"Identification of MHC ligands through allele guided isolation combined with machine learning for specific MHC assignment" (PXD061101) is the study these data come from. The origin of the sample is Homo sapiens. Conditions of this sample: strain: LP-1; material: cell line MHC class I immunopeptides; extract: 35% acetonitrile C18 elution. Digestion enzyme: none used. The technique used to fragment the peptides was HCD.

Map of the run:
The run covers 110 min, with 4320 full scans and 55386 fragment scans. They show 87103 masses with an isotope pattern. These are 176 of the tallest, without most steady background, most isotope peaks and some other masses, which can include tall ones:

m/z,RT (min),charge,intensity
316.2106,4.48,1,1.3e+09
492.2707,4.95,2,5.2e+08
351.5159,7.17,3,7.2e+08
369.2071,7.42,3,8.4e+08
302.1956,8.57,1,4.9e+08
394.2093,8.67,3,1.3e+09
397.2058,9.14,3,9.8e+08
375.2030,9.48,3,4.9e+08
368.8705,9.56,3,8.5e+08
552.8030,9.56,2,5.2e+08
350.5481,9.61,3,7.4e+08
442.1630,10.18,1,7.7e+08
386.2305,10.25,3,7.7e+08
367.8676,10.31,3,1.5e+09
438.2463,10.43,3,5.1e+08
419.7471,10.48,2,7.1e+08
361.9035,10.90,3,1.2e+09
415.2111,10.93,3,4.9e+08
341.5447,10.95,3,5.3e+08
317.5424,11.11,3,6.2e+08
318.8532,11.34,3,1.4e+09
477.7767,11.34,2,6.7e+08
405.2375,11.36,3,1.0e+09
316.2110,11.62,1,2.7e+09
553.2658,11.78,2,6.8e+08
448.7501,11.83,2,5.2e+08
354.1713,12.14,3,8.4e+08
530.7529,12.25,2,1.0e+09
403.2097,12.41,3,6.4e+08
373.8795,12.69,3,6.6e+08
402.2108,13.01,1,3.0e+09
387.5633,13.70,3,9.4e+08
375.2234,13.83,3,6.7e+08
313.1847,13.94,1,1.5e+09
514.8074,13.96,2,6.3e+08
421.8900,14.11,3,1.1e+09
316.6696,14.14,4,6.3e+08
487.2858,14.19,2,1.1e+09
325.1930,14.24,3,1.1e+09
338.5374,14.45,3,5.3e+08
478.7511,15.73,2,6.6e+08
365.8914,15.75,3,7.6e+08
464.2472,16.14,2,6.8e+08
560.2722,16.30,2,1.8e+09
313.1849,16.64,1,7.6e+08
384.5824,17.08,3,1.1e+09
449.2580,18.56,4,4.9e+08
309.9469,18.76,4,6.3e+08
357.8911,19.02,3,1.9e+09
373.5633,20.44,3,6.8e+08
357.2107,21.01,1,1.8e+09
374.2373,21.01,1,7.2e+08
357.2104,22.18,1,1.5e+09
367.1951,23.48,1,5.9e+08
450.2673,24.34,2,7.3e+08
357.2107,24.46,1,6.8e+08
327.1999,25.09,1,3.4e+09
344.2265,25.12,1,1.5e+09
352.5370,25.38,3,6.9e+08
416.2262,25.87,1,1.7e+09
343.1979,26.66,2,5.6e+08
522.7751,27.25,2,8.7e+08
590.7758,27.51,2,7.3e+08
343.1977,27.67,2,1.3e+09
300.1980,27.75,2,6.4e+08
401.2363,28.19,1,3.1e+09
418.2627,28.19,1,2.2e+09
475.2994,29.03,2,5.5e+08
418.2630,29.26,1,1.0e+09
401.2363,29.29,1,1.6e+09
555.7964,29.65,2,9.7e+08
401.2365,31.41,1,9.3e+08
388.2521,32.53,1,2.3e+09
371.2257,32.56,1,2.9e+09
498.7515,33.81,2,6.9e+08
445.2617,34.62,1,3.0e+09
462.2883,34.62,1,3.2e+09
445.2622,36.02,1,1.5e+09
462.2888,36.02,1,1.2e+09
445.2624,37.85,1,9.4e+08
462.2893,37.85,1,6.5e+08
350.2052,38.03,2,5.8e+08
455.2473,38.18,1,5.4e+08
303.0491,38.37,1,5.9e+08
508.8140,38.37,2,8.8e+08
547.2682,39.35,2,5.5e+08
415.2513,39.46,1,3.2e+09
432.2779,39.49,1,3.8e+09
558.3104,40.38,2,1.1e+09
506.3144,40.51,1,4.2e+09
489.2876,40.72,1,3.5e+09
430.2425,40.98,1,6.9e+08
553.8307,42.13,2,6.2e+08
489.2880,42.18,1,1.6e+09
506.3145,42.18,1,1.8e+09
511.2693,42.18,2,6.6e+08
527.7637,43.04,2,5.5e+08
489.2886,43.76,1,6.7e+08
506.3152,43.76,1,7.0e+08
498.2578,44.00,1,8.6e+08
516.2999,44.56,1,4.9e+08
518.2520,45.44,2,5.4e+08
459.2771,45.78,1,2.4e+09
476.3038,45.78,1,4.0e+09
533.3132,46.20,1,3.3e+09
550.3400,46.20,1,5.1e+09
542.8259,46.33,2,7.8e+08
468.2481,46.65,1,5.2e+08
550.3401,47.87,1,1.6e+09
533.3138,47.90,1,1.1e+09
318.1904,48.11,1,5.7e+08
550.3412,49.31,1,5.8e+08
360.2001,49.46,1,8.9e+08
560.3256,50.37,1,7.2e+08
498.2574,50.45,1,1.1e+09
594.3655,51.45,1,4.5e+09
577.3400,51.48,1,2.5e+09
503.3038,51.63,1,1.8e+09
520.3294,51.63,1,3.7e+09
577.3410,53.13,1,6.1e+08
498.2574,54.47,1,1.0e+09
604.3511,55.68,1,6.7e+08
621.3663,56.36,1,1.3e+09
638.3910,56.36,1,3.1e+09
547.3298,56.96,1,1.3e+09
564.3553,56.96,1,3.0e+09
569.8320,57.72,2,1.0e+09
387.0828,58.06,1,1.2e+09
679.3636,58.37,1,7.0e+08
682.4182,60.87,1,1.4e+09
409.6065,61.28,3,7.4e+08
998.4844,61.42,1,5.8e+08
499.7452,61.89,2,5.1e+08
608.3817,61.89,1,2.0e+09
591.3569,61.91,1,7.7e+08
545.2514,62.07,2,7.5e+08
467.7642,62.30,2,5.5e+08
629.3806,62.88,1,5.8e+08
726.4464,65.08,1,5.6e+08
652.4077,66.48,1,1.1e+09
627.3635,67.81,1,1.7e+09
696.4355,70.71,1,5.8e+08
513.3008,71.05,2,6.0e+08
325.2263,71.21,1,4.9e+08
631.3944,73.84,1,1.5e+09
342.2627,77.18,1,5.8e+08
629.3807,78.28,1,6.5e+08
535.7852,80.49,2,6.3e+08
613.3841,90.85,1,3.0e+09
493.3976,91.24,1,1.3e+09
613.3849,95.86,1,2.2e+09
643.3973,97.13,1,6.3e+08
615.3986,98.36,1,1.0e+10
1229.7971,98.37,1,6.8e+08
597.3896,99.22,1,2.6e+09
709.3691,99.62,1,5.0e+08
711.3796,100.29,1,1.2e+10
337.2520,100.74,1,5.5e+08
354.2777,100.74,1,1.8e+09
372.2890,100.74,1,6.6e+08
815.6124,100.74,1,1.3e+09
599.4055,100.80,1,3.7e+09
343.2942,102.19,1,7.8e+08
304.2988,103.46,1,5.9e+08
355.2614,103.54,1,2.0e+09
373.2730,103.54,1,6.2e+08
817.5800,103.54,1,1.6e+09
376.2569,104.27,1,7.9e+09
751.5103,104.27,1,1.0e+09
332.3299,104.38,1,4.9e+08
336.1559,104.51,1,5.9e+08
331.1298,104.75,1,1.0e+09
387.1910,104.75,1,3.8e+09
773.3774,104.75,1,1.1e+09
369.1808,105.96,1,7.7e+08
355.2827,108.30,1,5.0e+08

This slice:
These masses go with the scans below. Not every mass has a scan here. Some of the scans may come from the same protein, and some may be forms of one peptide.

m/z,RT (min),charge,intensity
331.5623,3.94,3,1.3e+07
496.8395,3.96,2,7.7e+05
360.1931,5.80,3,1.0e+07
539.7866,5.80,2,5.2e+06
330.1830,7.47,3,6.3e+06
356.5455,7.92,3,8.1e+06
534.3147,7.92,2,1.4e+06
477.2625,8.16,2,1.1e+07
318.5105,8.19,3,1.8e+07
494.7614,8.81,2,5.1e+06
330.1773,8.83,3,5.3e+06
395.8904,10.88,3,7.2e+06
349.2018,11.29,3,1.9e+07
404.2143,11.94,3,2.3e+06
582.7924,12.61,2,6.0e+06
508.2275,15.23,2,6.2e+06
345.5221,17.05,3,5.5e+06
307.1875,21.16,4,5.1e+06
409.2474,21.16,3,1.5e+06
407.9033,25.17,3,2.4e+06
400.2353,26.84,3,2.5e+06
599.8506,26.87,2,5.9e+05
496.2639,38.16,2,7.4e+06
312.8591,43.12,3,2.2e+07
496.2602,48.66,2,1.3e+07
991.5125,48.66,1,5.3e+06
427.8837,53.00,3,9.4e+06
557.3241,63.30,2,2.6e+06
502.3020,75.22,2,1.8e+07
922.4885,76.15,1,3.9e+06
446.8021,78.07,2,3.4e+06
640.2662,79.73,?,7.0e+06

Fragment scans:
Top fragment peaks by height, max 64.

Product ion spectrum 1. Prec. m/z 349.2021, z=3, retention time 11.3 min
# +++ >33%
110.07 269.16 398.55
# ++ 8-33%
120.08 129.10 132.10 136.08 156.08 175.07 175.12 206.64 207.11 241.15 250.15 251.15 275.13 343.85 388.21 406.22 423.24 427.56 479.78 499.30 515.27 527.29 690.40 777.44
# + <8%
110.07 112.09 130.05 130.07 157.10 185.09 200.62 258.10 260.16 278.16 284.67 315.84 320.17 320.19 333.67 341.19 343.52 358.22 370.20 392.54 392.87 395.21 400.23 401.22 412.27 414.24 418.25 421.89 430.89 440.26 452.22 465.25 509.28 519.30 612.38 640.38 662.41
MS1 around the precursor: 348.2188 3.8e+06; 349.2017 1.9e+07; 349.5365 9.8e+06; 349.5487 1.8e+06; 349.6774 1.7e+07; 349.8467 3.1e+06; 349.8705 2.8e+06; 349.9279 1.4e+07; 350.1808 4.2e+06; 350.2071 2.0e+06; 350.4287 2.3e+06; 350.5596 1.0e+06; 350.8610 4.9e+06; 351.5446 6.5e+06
Likeliest peptide: SPRSVIHHL (0.99)
Interpreted peaks: 110.07 -> immonium H; 269.16 -> y2; 527.29 -> b5; 690.40 -> internal PRSVIH; 406.22 -> y3; 479.78 -> y8++; 777.44 -> b7; 499.30 -> a5; 251.15 -> y2-H2O; 132.10 -> y1; 388.21 -> y3-H2O; 640.38 -> b6; 341.19 -> b3; 519.30 -> y4; 112.09 -> immonium R-NH3; 320.19 -> y8+++; 157.10 -> a2; 185.09 -> b2; 343.52 -> precursor-NH3+++; 440.26 -> internal PRSV; 509.28 -> b5-H2O; 260.16 -> y4++; 612.38 -> a6

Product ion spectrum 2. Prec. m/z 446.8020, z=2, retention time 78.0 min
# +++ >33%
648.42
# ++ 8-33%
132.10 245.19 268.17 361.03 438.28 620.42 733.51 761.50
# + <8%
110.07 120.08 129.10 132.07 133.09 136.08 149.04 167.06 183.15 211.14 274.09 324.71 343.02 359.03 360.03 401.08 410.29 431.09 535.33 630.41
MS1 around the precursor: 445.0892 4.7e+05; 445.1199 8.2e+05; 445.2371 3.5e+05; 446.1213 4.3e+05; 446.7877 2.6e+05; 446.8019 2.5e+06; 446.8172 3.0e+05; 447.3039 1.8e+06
Likeliest peptide: PLRAPLLL (0.45); RPALPLIL (0.35); PRLAPLLI (0.05)
The fragments do not clearly separate these candidates.
Interpreted peaks, assuming the first: 648.42 -> b6; 620.42 -> a6; 438.28 -> b4; 132.10 -> y1; 761.50 -> b7; 268.17 -> b5++; 733.51 -> a7; 245.19 -> y2; 211.14 -> b2; 410.29 -> a4; 324.71 -> b6++; 183.15 -> a2; 630.41 -> b6-H2O; 535.33 -> b5

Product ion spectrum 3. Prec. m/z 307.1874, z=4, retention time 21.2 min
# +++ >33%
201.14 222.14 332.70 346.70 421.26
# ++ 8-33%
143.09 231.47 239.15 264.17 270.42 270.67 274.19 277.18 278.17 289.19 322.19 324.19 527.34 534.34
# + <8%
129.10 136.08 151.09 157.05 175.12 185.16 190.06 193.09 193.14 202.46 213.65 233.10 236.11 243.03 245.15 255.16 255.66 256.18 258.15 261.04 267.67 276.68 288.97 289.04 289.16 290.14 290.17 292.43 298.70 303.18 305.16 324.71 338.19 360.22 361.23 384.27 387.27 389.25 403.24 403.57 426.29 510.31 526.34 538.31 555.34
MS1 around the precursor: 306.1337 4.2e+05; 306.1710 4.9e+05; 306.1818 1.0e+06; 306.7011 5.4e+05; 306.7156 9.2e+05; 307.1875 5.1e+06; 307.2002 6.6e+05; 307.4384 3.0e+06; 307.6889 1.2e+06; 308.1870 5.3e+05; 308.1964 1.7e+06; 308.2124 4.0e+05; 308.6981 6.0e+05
Likeliest peptide: RLREHLVRF (0.99)
Interpreted peaks: 346.70 -> b5++; 421.26 -> y3; 278.17 -> b4++; 322.19 -> y2; 534.34 -> y4; 231.47 -> b5+++; 527.34 -> a4; 213.65 -> b3++; 338.19 -> b5-NH3++; 305.16 -> y2-NH3; 403.24 -> b6++; 555.34 -> b4; 267.67 -> y4++; 538.31 -> b4-NH3; 426.29 -> b3

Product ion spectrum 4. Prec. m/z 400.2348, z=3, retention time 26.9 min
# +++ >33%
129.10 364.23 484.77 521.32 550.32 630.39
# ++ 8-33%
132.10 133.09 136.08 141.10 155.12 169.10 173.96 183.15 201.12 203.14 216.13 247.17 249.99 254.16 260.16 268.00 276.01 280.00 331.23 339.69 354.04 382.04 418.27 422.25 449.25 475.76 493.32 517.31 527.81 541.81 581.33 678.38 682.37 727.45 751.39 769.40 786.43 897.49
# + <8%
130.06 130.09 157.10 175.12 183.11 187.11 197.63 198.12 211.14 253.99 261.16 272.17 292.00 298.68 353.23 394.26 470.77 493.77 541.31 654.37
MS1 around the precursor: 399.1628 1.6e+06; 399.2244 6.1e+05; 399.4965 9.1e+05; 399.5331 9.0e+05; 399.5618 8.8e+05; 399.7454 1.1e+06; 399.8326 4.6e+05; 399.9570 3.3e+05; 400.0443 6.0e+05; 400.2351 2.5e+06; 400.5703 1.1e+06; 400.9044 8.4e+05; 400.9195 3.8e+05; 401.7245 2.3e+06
Likeliest peptide: VPRPAPYSKAL (0.99)
Interpreted peaks: 550.32 -> y10++; 521.32 -> b5; 422.25 -> internal PRPA; 132.10 -> y1; 682.37 -> internal PRPAPY; 339.69 -> y6++; 136.08 -> immonium Y; 493.32 -> a5; 418.27 -> y4; 201.12 -> y4-NH3++; 581.33 -> y5; 203.14 -> y2; 541.81 -> y10-NH3++; 331.23 -> y3; 678.38 -> y6; 541.31 -> y10-H2O++; 353.23 -> b3; 261.16 -> b5++

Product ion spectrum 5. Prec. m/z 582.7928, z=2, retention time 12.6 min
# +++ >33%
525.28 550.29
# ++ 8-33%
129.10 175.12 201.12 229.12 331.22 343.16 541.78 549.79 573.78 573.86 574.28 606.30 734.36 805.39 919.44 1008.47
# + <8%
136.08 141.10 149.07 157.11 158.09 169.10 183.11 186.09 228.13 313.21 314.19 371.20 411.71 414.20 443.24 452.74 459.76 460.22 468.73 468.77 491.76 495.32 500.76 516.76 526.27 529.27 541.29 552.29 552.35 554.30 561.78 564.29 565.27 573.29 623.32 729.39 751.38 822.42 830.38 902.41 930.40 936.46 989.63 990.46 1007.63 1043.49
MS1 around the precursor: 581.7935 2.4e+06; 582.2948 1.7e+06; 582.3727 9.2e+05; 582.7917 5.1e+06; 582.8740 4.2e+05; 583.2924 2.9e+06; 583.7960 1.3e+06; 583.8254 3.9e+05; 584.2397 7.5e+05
Likeliest peptide: DLNAQYERR (0.99)
Interpreted peaks: 525.28 -> y8++; 175.12 -> y1; 201.12 -> a2; 574.28 -> precursor-NH3++; 331.22 -> y2; 229.12 -> b2; 805.39 -> y6-NH3; 919.44 -> y7-NH3; 573.78 -> precursor-H2O++; 606.30 -> y4-NH3; 734.36 -> y5-NH3; 343.16 -> b3; 990.46 -> b8; 414.20 -> b4; 157.11 -> y1-H2O; 411.71 -> y6++; 460.22 -> y7-NH3++; 186.09 -> internal NA; 443.24 -> y3-NH3; 822.42 -> y6; 314.19 -> y2-NH3; 623.32 -> y4; 158.09 -> y1-NH3; 313.21 -> y2-H2O; 936.46 -> y7; 136.08 -> immonium Y; 516.76 -> y8-NH3++; 228.13 -> internal LN; 751.38 -> y5

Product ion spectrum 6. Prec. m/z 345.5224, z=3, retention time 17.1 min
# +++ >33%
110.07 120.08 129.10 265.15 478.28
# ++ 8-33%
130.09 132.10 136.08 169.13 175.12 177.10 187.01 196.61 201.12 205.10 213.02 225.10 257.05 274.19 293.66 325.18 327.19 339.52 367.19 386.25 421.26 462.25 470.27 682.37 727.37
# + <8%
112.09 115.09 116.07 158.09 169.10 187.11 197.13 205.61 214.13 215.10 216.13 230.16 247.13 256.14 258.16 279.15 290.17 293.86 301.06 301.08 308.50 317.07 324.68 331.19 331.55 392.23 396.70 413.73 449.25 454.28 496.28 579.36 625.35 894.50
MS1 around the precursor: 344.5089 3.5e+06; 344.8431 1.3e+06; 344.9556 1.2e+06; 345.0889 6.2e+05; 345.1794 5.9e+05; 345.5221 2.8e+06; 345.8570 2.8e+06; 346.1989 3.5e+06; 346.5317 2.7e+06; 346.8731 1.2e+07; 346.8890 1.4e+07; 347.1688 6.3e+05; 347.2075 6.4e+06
Likeliest peptide: HSKGFGFVR (0.99)
Interpreted peaks: 110.07 -> immonium H; 120.08 -> immonium F; 478.28 -> y4; 682.37 -> y6; 175.12 -> y1; 274.19 -> y2; 421.26 -> y3; 225.10 -> b2; 177.10 -> b3++; 339.52 -> precursor-H2O+++; 205.10 -> internal GF; 196.61 -> b4-H2O++; 112.09 -> immonium R-NH3; 279.15 -> b5++; 158.09 -> y1-NH3; 625.35 -> y5; 449.25 -> y8++; 216.13 -> internal SK; 205.61 -> b4++

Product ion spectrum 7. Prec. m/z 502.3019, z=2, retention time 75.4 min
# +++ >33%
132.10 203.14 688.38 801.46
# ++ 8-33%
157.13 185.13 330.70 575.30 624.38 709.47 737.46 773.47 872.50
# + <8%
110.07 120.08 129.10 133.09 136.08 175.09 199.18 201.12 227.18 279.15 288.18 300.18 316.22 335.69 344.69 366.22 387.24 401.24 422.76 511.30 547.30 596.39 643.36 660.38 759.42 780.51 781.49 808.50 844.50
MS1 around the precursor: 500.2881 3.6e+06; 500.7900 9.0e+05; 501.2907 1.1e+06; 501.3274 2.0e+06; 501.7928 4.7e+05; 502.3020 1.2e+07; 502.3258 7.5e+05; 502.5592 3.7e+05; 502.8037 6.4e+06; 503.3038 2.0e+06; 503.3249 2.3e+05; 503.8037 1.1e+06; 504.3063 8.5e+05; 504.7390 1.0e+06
Likeliest peptide: MRLSSLLAL (0.75); M[Oxidation]RLSALLAL (0.15)
The fragments do not clearly separate these candidates.
Interpreted peaks, assuming the first: 688.38 -> b6; 801.46 -> b7; 203.14 -> y2; 132.10 -> y1; 575.30 -> b5; 872.50 -> b8; 773.47 -> a7; 185.13 -> y2-H2O; 660.38 -> a6; 344.69 -> b6++; 844.50 -> a8; 401.24 -> b3; 316.22 -> y3; 547.30 -> a5; 279.15 -> b5-H2O++; 227.18 -> internal LL; 199.18 -> internal LL-CO; 201.12 -> internal LS; 335.69 -> b6-H2O++

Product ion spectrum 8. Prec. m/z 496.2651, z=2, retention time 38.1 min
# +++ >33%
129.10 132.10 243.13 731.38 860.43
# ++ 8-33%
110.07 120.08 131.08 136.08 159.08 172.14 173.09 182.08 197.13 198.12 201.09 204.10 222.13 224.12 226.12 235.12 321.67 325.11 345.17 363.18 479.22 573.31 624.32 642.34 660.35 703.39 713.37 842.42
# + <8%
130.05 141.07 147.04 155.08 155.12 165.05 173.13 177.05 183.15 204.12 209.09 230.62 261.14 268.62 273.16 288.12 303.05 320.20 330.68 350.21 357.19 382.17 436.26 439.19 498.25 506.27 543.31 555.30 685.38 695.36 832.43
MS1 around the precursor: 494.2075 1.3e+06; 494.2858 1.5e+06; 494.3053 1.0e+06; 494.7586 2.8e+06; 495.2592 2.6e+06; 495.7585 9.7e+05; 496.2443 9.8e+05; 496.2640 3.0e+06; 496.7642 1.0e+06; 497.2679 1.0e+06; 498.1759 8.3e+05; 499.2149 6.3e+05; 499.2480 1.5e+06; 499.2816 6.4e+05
Likeliest peptide: HPQPLSAEL (0.98)
Interpreted peaks: 132.10 -> y1; 243.13 -> y2-H2O; 731.38 -> b7; 860.43 -> b8; 345.17 -> b3-H2O; 642.34 -> b6-H2O; 713.37 -> b7-H2O; 842.42 -> b8-H2O; 201.09 -> internal AE; 363.18 -> b3; 110.07 -> immonium H; 235.12 -> b2; 573.31 -> b5; 198.12 -> internal PQ-CO; 660.35 -> b6; 321.67 -> b6-H2O++; 159.08 -> internal SA; 173.09 -> internal AE-CO; 703.39 -> a7; 226.12 -> internal PQ; 131.08 -> internal SA-CO; 832.43 -> a8; 288.12 -> internal SAE; 261.14 -> y2; 555.30 -> b5-H2O; 330.68 -> b6++; 436.26 -> internal PQPL; 357.19 -> b7-H2O++; 498.25 -> internal PLSAE; 141.07 -> internal SA-H2O; 230.62 -> b4++

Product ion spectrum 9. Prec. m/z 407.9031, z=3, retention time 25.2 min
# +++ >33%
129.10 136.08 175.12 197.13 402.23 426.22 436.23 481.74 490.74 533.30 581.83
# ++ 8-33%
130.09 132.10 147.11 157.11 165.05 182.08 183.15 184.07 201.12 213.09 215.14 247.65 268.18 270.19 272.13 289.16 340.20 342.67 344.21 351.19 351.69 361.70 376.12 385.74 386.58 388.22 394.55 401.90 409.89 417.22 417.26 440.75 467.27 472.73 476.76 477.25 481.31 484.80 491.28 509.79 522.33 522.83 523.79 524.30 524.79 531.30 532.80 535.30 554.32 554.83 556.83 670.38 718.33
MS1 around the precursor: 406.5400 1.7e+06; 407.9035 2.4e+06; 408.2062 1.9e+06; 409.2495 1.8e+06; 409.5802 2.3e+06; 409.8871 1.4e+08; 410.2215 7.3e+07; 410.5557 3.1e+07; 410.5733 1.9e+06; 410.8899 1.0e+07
Likeliest peptide: RIFNRVFNR (0.99)
Interpreted peaks: 402.23 -> precursor-NH3+++; 533.30 -> y8++; 175.12 -> y1; 436.23 -> y3; 535.30 -> y4; 344.21 -> b5++; 524.79 -> y8-NH3++; 476.76 -> y7++; 417.26 -> b3; 524.30 -> b8++; 270.19 -> b2; 467.27 -> b7++; 401.90 -> precursor-H2O+++; 670.38 -> b5-NH3; 531.30 -> b4; 157.11 -> y1-H2O; 289.16 -> y2; 272.13 -> y2-NH3

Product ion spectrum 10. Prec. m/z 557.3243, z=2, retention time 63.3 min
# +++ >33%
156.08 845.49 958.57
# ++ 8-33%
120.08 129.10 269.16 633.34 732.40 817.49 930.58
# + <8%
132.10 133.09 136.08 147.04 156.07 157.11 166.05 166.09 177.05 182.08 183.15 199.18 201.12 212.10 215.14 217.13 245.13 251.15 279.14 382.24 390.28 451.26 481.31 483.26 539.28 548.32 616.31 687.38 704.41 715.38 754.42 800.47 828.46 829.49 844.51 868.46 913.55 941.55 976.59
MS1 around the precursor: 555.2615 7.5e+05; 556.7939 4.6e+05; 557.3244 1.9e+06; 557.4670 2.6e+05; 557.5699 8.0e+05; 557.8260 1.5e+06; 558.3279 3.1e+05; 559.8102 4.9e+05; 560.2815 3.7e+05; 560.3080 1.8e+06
Likeliest peptide: RLFTDVLLH (0.99)
Interpreted peaks: 156.08 -> y1; 958.57 -> b8; 845.49 -> b7; 930.58 -> a8; 732.40 -> b6; 633.34 -> b5; 269.16 -> y2; 120.08 -> immonium F; 817.49 -> a7; 251.15 -> y2-H2O; 548.32 -> precursor-H2O++; 481.31 -> y4; 382.24 -> y3; 828.46 -> b7-NH3; 941.55 -> b8-NH3; 616.31 -> b5-NH3; 715.38 -> b6-NH3

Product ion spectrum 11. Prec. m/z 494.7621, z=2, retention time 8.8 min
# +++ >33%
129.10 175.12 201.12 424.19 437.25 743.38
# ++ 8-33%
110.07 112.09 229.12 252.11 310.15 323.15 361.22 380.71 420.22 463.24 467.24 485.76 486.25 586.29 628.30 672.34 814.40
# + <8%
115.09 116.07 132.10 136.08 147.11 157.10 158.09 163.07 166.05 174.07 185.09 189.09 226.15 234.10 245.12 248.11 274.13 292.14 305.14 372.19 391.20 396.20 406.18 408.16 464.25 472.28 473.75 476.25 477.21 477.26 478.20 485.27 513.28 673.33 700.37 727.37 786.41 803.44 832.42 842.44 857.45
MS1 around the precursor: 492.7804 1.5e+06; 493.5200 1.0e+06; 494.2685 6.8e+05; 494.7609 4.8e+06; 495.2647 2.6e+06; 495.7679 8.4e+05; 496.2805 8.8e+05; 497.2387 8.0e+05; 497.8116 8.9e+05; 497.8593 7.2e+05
Likeliest peptide: DIAGRDVSR (0.99)
Interpreted peaks: 437.25 -> y8++; 201.12 -> a2; 743.38 -> y7-NH3; 175.12 -> y1; 361.22 -> y3; 628.30 -> b6; 486.25 -> precursor-NH3++; 485.76 -> precursor-H2O++; 229.12 -> b2; 672.34 -> y6-NH3; 814.40 -> b8; 112.09 -> immonium R-NH3; 380.71 -> y7++; 476.25 -> y4; 158.09 -> y1-NH3; 513.28 -> b5; 727.37 -> b7; 786.41 -> a8; 372.19 -> y7-NH3++; 245.12 -> y2-NH3

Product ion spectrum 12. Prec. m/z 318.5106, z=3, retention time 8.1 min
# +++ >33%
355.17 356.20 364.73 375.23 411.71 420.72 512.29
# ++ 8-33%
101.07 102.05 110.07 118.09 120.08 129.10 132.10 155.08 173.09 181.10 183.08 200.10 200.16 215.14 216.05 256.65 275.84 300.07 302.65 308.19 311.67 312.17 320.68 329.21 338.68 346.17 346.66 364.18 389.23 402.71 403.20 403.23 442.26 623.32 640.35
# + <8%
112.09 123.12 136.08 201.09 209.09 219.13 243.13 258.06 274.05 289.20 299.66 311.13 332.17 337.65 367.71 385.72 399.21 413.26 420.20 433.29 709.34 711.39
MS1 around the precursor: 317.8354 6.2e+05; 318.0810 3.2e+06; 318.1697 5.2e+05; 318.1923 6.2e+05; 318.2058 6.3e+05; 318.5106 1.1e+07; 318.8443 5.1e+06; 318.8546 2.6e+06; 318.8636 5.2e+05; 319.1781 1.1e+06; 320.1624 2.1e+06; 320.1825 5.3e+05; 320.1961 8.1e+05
Likeliest peptide: LEAQHRSL (0.99)
Interpreted peaks: 411.71 -> b7++; 512.29 -> y4; 420.72 -> y7++; 356.20 -> y6++; 375.23 -> y3; 312.17 -> y5-NH3++; 101.07 -> immonium Q; 640.35 -> y5; 173.09 -> internal EA-CO; 256.65 -> y4++; 183.08 -> internal EA-H2O; 110.07 -> immonium H; 311.67 -> y5-H2O++; 215.14 -> a2; 102.05 -> immonium E; 200.10 -> internal AQ; 623.32 -> y5-NH3; 132.10 -> y1; 320.68 -> y5++; 402.71 -> b7-H2O++; 711.39 -> y6; 201.09 -> internal EA; 243.13 -> b2; 219.13 -> y2; 112.09 -> immonium R-NH3

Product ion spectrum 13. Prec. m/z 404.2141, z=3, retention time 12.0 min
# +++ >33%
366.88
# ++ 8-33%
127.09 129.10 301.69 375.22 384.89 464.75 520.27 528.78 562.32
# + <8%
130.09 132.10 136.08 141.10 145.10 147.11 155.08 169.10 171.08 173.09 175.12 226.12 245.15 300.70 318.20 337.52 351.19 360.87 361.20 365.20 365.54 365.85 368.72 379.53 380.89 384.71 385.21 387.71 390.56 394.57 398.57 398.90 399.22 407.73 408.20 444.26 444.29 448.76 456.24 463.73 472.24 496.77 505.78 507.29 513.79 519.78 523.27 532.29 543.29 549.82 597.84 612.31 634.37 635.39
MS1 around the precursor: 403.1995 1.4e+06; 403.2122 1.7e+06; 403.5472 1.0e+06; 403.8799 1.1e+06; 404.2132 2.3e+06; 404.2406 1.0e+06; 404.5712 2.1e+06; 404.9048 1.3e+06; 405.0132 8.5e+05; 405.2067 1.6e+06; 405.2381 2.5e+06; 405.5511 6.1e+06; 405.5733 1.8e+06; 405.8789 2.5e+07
Likeliest peptide: GPQNPDSRARL (0.85)
Interpreted peaks: 301.69 -> y5++; 528.78 -> y9++; 127.09 -> a2; 464.75 -> y8++; 520.27 -> y9-NH3++; 407.73 -> y7++; 155.08 -> b2; 132.10 -> y1; 385.21 -> y10+++; 519.78 -> y9-H2O++; 399.22 -> y7-NH3++; 456.24 -> y8-NH3++

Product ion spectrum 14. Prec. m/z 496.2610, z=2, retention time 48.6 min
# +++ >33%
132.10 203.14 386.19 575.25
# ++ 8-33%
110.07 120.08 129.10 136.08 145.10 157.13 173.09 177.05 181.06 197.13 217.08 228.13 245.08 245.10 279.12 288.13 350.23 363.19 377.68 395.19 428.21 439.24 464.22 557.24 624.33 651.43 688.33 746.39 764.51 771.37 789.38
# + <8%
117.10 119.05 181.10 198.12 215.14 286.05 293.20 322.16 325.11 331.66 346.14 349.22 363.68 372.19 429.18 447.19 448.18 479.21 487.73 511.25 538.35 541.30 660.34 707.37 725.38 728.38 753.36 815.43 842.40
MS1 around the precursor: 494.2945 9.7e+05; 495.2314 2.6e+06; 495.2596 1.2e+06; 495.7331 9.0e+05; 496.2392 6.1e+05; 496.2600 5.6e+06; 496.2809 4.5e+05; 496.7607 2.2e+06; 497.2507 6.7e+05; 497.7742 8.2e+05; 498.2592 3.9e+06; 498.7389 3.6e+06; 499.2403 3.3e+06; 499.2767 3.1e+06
Likeliest peptide: ELNMSLTAL (0.95)
Interpreted peaks: 132.10 -> y1; 575.25 -> b5; 203.14 -> y2; 771.37 -> b7-H2O; 688.33 -> b6; 557.24 -> b5-H2O; 789.38 -> b7; 660.34 -> a6; 215.14 -> a2; 842.40 -> b8-H2O

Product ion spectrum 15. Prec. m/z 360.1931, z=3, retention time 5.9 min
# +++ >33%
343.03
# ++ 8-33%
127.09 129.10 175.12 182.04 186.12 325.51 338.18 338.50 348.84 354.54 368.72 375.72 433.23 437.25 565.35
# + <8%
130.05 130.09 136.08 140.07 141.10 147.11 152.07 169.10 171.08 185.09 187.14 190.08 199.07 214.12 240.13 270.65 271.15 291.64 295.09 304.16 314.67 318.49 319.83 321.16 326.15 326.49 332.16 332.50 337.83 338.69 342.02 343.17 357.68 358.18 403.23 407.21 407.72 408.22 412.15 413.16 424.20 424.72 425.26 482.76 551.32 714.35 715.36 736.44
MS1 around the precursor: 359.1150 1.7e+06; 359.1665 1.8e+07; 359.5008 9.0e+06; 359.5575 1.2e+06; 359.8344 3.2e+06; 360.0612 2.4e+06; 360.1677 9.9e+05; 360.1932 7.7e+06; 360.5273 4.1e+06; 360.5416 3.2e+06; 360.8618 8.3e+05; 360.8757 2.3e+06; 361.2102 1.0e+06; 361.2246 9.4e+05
Likeliest peptide: NVDGQKVYR (0.99)
Interpreted peaks: 433.23 -> y7++; 375.72 -> y6++; 437.25 -> y3; 186.12 -> a2; 338.18 -> y2; 565.35 -> y4; 175.12 -> y1; 136.08 -> immonium Y; 424.72 -> y7-NH3++; 482.76 -> y8++; 338.69 -> y5-NH3++; 214.12 -> b2; 321.16 -> y2-NH3

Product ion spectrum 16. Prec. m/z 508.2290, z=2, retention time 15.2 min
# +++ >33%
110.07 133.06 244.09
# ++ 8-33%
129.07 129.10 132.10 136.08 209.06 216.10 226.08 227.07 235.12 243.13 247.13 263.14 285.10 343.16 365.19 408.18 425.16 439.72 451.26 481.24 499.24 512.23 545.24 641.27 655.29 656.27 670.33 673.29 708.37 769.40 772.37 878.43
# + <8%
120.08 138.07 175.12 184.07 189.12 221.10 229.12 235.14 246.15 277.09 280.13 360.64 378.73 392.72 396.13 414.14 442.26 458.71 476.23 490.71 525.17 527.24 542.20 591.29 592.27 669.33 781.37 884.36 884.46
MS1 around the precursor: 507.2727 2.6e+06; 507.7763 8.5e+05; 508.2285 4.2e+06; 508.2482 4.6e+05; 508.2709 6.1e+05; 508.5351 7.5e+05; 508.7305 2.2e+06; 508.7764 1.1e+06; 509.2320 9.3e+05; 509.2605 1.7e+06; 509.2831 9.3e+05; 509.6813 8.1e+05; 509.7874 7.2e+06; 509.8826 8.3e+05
Likeliest peptide: DQVQHM[Oxidation]EL (0.99)
Interpreted peaks: 244.09 -> b2; 110.07 -> immonium H; 545.24 -> y4; 772.37 -> y6; 227.07 -> b2-NH3; 132.10 -> y1; 708.37 -> y6-CH4SO; 226.08 -> b2-H2O; 655.29 -> y5-H2O; 656.27 -> y5-NH3; 365.19 -> internal VQH; 481.24 -> y4-CH4SO; 216.10 -> a2; 408.18 -> y3; 285.10 -> internal HM[Oxidation]; 673.29 -> y5; 243.13 -> y2-H2O; 512.23 -> internal VQHM[Oxidation]; 343.16 -> b3; 396.13 -> internal HM[Oxidation]E-H2O; 277.09 -> internal M[Oxidation]E; 414.14 -> internal HM[Oxidation]E; 884.36 -> b7; 542.20 -> internal QHM[Oxidation]E; 476.23 -> precursor-CH4SO++

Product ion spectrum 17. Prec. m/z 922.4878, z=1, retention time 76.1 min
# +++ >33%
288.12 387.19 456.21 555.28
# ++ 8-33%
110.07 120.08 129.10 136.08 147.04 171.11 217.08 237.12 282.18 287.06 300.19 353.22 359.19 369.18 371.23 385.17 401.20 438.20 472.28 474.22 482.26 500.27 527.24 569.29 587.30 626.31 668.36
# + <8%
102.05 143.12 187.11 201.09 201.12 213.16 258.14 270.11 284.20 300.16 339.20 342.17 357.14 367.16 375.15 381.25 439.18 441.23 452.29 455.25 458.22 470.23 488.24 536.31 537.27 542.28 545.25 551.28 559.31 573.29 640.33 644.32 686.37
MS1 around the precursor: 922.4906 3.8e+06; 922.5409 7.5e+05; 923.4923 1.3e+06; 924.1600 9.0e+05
Likeliest peptide: SEAVISVAF (0.99)
Interpreted peaks: 387.19 -> b4; 288.12 -> b3; 359.19 -> a4; 569.29 -> b6-H2O; 500.27 -> b5; 217.08 -> b2; 282.18 -> internal VIS-H2O; 369.18 -> b4-H2O; 587.30 -> b6; 668.36 -> b7-H2O; 371.23 -> internal AVIS; 120.08 -> immonium F; 482.26 -> b5-H2O; 237.12 -> y2; 472.28 -> a5; 300.19 -> internal VIS; 300.16 -> internal EAV; 284.20 -> internal AVI; 258.14 -> internal SVA; 102.05 -> immonium E; 559.31 -> a6; 686.37 -> b7; 536.31 -> y5

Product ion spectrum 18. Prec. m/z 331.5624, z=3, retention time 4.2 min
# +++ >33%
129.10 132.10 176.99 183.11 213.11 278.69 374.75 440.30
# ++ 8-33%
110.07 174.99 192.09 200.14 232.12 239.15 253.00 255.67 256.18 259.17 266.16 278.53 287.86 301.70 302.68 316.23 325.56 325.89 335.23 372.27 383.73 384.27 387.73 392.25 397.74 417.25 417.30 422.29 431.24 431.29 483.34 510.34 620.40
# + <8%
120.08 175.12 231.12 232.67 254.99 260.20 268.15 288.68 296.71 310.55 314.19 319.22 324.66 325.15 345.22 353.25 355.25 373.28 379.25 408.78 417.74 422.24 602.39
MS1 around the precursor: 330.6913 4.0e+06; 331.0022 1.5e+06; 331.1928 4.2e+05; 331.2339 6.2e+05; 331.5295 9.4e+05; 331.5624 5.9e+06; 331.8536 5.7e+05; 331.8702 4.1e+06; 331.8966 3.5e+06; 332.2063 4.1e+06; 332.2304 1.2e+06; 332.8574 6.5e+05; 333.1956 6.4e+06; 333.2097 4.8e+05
Likeliest peptide: VRVKHKLL (0.99)
Interpreted peaks: 132.10 -> y1; 374.75 -> b6++; 431.29 -> b7++; 256.18 -> b2; 239.15 -> b2-NH3; 110.07 -> immonium H; 422.29 -> b7-H2O++; 483.34 -> b4; 255.67 -> y4++; 301.70 -> b5-H2O++; 620.40 -> b5; 510.34 -> y4; 325.89 -> precursor-NH3+++; 325.56 -> precursor-H2O+++; 384.27 -> internal RVK; 373.28 -> y3; 120.08 -> b2-NH3++; 602.39 -> b5-H2O; 379.25 -> internal HKL; 355.25 -> b3

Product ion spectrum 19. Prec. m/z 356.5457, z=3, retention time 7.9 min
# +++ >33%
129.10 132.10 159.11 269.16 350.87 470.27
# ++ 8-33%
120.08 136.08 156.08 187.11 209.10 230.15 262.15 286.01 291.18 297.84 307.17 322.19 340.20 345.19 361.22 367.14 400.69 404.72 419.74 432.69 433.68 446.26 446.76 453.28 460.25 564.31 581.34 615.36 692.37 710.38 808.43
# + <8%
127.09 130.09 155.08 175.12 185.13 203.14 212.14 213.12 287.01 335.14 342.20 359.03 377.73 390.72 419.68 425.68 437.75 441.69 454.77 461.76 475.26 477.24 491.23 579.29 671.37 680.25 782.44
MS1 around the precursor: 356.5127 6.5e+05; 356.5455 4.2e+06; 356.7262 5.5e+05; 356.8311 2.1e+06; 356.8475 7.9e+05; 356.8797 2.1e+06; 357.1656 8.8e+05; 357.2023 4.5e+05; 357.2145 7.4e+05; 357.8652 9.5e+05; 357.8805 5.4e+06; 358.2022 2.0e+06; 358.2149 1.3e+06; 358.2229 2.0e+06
Likeliest peptide: KTKEQIAHL (0.99)
Interpreted peaks: 132.10 -> y1; 350.87 -> precursor-NH3+++; 470.27 -> y8++; 269.16 -> y2; 710.38 -> y6; 340.20 -> y3; 230.15 -> b2; 209.10 -> internal AH; 453.28 -> y4; 419.74 -> y7++; 460.25 -> b8-NH3++; 581.34 -> y5; 322.19 -> y3-H2O; 692.37 -> y6-H2O; 564.31 -> y5-NH3; 212.14 -> b2-H2O; 461.76 -> y8-NH3++; 185.13 -> internal IA; 782.44 -> b7-NH3; 213.12 -> b2-NH3

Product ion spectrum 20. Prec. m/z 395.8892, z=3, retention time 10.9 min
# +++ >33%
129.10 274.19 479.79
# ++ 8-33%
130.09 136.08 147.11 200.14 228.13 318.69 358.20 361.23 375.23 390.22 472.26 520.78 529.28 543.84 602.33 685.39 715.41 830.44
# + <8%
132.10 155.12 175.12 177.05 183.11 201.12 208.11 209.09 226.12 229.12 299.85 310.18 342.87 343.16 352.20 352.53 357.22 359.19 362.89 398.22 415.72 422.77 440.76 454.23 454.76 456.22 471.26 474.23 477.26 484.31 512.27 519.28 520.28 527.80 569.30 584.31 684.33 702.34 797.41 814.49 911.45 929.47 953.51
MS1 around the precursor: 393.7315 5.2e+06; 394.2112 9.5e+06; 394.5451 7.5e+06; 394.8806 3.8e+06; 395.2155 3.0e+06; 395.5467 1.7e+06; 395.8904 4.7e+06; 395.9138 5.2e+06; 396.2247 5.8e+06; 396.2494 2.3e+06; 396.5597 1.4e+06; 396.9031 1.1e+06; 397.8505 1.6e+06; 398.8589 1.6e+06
Likeliest peptide: KNLDISRPDK (0.99)
Interpreted peaks: 129.10 -> y1-H2O; 830.44 -> y7; 358.20 -> y6++; 390.22 -> precursor-NH3+++; 602.33 -> y5; 130.09 -> y1-NH3; 529.28 -> y9++; 147.11 -> y1; 715.41 -> y6; 472.26 -> y8++; 520.78 -> y9-NH3++; 226.12 -> b2-NH3; 471.26 -> b4; 454.23 -> b4-NH3; 456.22 -> internal SRPD; 415.72 -> y7++; 520.28 -> b9++; 584.31 -> y5-H2O; 359.19 -> y3; 343.16 -> internal NLD

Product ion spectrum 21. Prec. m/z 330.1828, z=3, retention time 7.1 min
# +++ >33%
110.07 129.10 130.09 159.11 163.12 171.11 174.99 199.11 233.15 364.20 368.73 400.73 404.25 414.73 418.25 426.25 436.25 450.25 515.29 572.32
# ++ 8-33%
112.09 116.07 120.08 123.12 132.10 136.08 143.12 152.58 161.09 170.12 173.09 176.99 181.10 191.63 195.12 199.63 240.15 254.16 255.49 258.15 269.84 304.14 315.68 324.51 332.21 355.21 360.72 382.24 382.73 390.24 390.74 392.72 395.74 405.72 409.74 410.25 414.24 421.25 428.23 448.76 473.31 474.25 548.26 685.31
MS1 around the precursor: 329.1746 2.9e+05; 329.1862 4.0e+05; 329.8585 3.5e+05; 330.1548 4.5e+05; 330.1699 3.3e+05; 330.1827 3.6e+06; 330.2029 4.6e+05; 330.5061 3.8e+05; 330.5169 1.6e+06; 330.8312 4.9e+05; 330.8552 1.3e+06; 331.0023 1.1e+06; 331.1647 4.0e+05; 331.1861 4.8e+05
Likeliest peptide: M[Oxidation]RLGPRTAA (0.99)
Interpreted peaks: 515.29 -> y5; 414.73 -> b7++; 450.25 -> b8++; 364.20 -> b6++; 426.25 -> internal PRTA; 572.32 -> y6; 355.21 -> internal PRT; 304.14 -> b2; 474.25 -> b4; 161.09 -> y2; 258.15 -> y5++; 410.25 -> b4-CH4SO; 405.72 -> b7-H2O++; 240.15 -> b2-CH4SO; 421.25 -> y8++; 112.09 -> immonium R-NH3; 152.58 -> b2++; 324.51 -> precursor-NH3+++

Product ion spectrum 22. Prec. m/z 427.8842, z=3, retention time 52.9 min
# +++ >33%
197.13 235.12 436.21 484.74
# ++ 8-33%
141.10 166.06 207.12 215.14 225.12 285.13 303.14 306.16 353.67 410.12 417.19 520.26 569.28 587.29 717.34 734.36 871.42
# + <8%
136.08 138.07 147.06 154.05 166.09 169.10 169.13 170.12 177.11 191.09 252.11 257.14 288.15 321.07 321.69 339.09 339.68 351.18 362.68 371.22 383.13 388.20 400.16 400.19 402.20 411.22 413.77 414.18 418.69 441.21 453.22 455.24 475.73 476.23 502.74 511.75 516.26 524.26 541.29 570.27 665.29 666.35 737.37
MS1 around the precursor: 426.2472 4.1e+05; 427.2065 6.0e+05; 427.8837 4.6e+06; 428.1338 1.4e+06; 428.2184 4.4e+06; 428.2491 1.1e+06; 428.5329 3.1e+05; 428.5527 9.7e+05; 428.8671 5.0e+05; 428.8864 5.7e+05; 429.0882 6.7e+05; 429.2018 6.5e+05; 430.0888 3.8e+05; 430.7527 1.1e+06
Likeliest peptide: EIAPHFAVNHF (0.99)
Interpreted peaks: 436.21 -> y7++; 235.12 -> internal PH; 484.74 -> y8++; 734.36 -> y6; 215.14 -> a2; 303.14 -> y2; 587.29 -> y5; 285.13 -> y2-H2O; 520.26 -> y9++; 871.42 -> y7; 207.12 -> internal PH-CO; 717.34 -> y6-NH3; 225.12 -> b2-H2O; 417.19 -> y3; 141.10 -> internal AP-CO; 306.16 -> internal APH; 476.23 -> y8-NH3++; 516.26 -> y4; 252.11 -> internal NH; 169.10 -> internal AP; 453.22 -> internal APHF; 166.09 -> y1; 511.75 -> y9-NH3++; 411.22 -> b4; 351.18 -> internal VNH; 400.16 -> y3-NH3; 455.24 -> internal HFAV

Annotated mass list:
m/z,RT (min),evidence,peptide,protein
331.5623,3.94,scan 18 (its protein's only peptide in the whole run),VRVKHKLL,SUCLG1 (rests on one peptide)
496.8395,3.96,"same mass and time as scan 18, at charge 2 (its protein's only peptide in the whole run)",VRVKHKLL,SUCLG1 (rests on one peptide)
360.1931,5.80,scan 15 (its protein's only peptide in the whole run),NVDGQKVYR,SLCO4A1 (rests on one peptide)
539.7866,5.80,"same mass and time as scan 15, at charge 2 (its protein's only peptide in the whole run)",NVDGQKVYR,SLCO4A1 (rests on one peptide)
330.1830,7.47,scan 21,M[Oxidation]RLGPRTAA,RCN2
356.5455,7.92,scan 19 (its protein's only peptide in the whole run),KTKEQIAHL,ZHX2 (rests on one peptide)
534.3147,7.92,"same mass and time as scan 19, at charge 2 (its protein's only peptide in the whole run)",KTKEQIAHL,ZHX2 (rests on one peptide)
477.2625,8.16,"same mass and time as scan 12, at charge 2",LEAQHRSL,TTC17
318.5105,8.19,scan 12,LEAQHRSL,TTC17
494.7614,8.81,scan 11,DIAGRDVSR,ACTR1B (or a close relative)
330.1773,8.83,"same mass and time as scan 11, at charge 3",DIAGRDVSR,ACTR1B (or a close relative)
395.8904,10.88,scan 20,KNLDISRPDK,STT3A
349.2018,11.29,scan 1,SPRSVIHHL,ELP1
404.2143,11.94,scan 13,GPQNPDSRARL,CHPF2
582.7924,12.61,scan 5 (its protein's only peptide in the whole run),DLNAQYERR,BBC3 (rests on one peptide)
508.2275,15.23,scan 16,DQVQHM[Oxidation]EL,WARS2
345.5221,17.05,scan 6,HSKGFGFVR,TARDBP
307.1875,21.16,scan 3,RLREHLVRF,SLTM
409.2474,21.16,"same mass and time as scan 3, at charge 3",RLREHLVRF,SLTM
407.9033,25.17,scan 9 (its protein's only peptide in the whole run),RIFNRVFNR,TTLL7 (rests on one peptide)
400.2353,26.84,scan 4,VPRPAPYSKAL,RAB3GAP1
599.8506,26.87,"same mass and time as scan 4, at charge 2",VPRPAPYSKAL,RAB3GAP1
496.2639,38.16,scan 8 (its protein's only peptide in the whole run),HPQPLSAEL,PPP1R15B (rests on one peptide)
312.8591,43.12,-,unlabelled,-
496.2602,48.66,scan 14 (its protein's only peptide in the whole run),ELNMSLTAL,TEKT4 (rests on one peptide)
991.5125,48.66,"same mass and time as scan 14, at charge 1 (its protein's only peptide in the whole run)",ELNMSLTAL,TEKT4 (rests on one peptide)
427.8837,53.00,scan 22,EIAPHFAVNHF,TTC17
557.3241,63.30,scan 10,RLFTDVLLH,ENC1
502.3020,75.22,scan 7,MRLSSLLAL (uncertain),"CHPF2, if the peptide is right"
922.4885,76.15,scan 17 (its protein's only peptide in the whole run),SEAVISVAF,NLE1 (rests on one peptide)
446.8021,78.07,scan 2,PLRAPLLL (only a guess),-
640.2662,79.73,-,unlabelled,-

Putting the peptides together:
- Scans 12 and 22: 2 peptides of Tetratricopeptide repeat protein 17 (TTC17, Q96AE7). These scans cover residues 348-355 and 1079-1089 of its 1141 residues.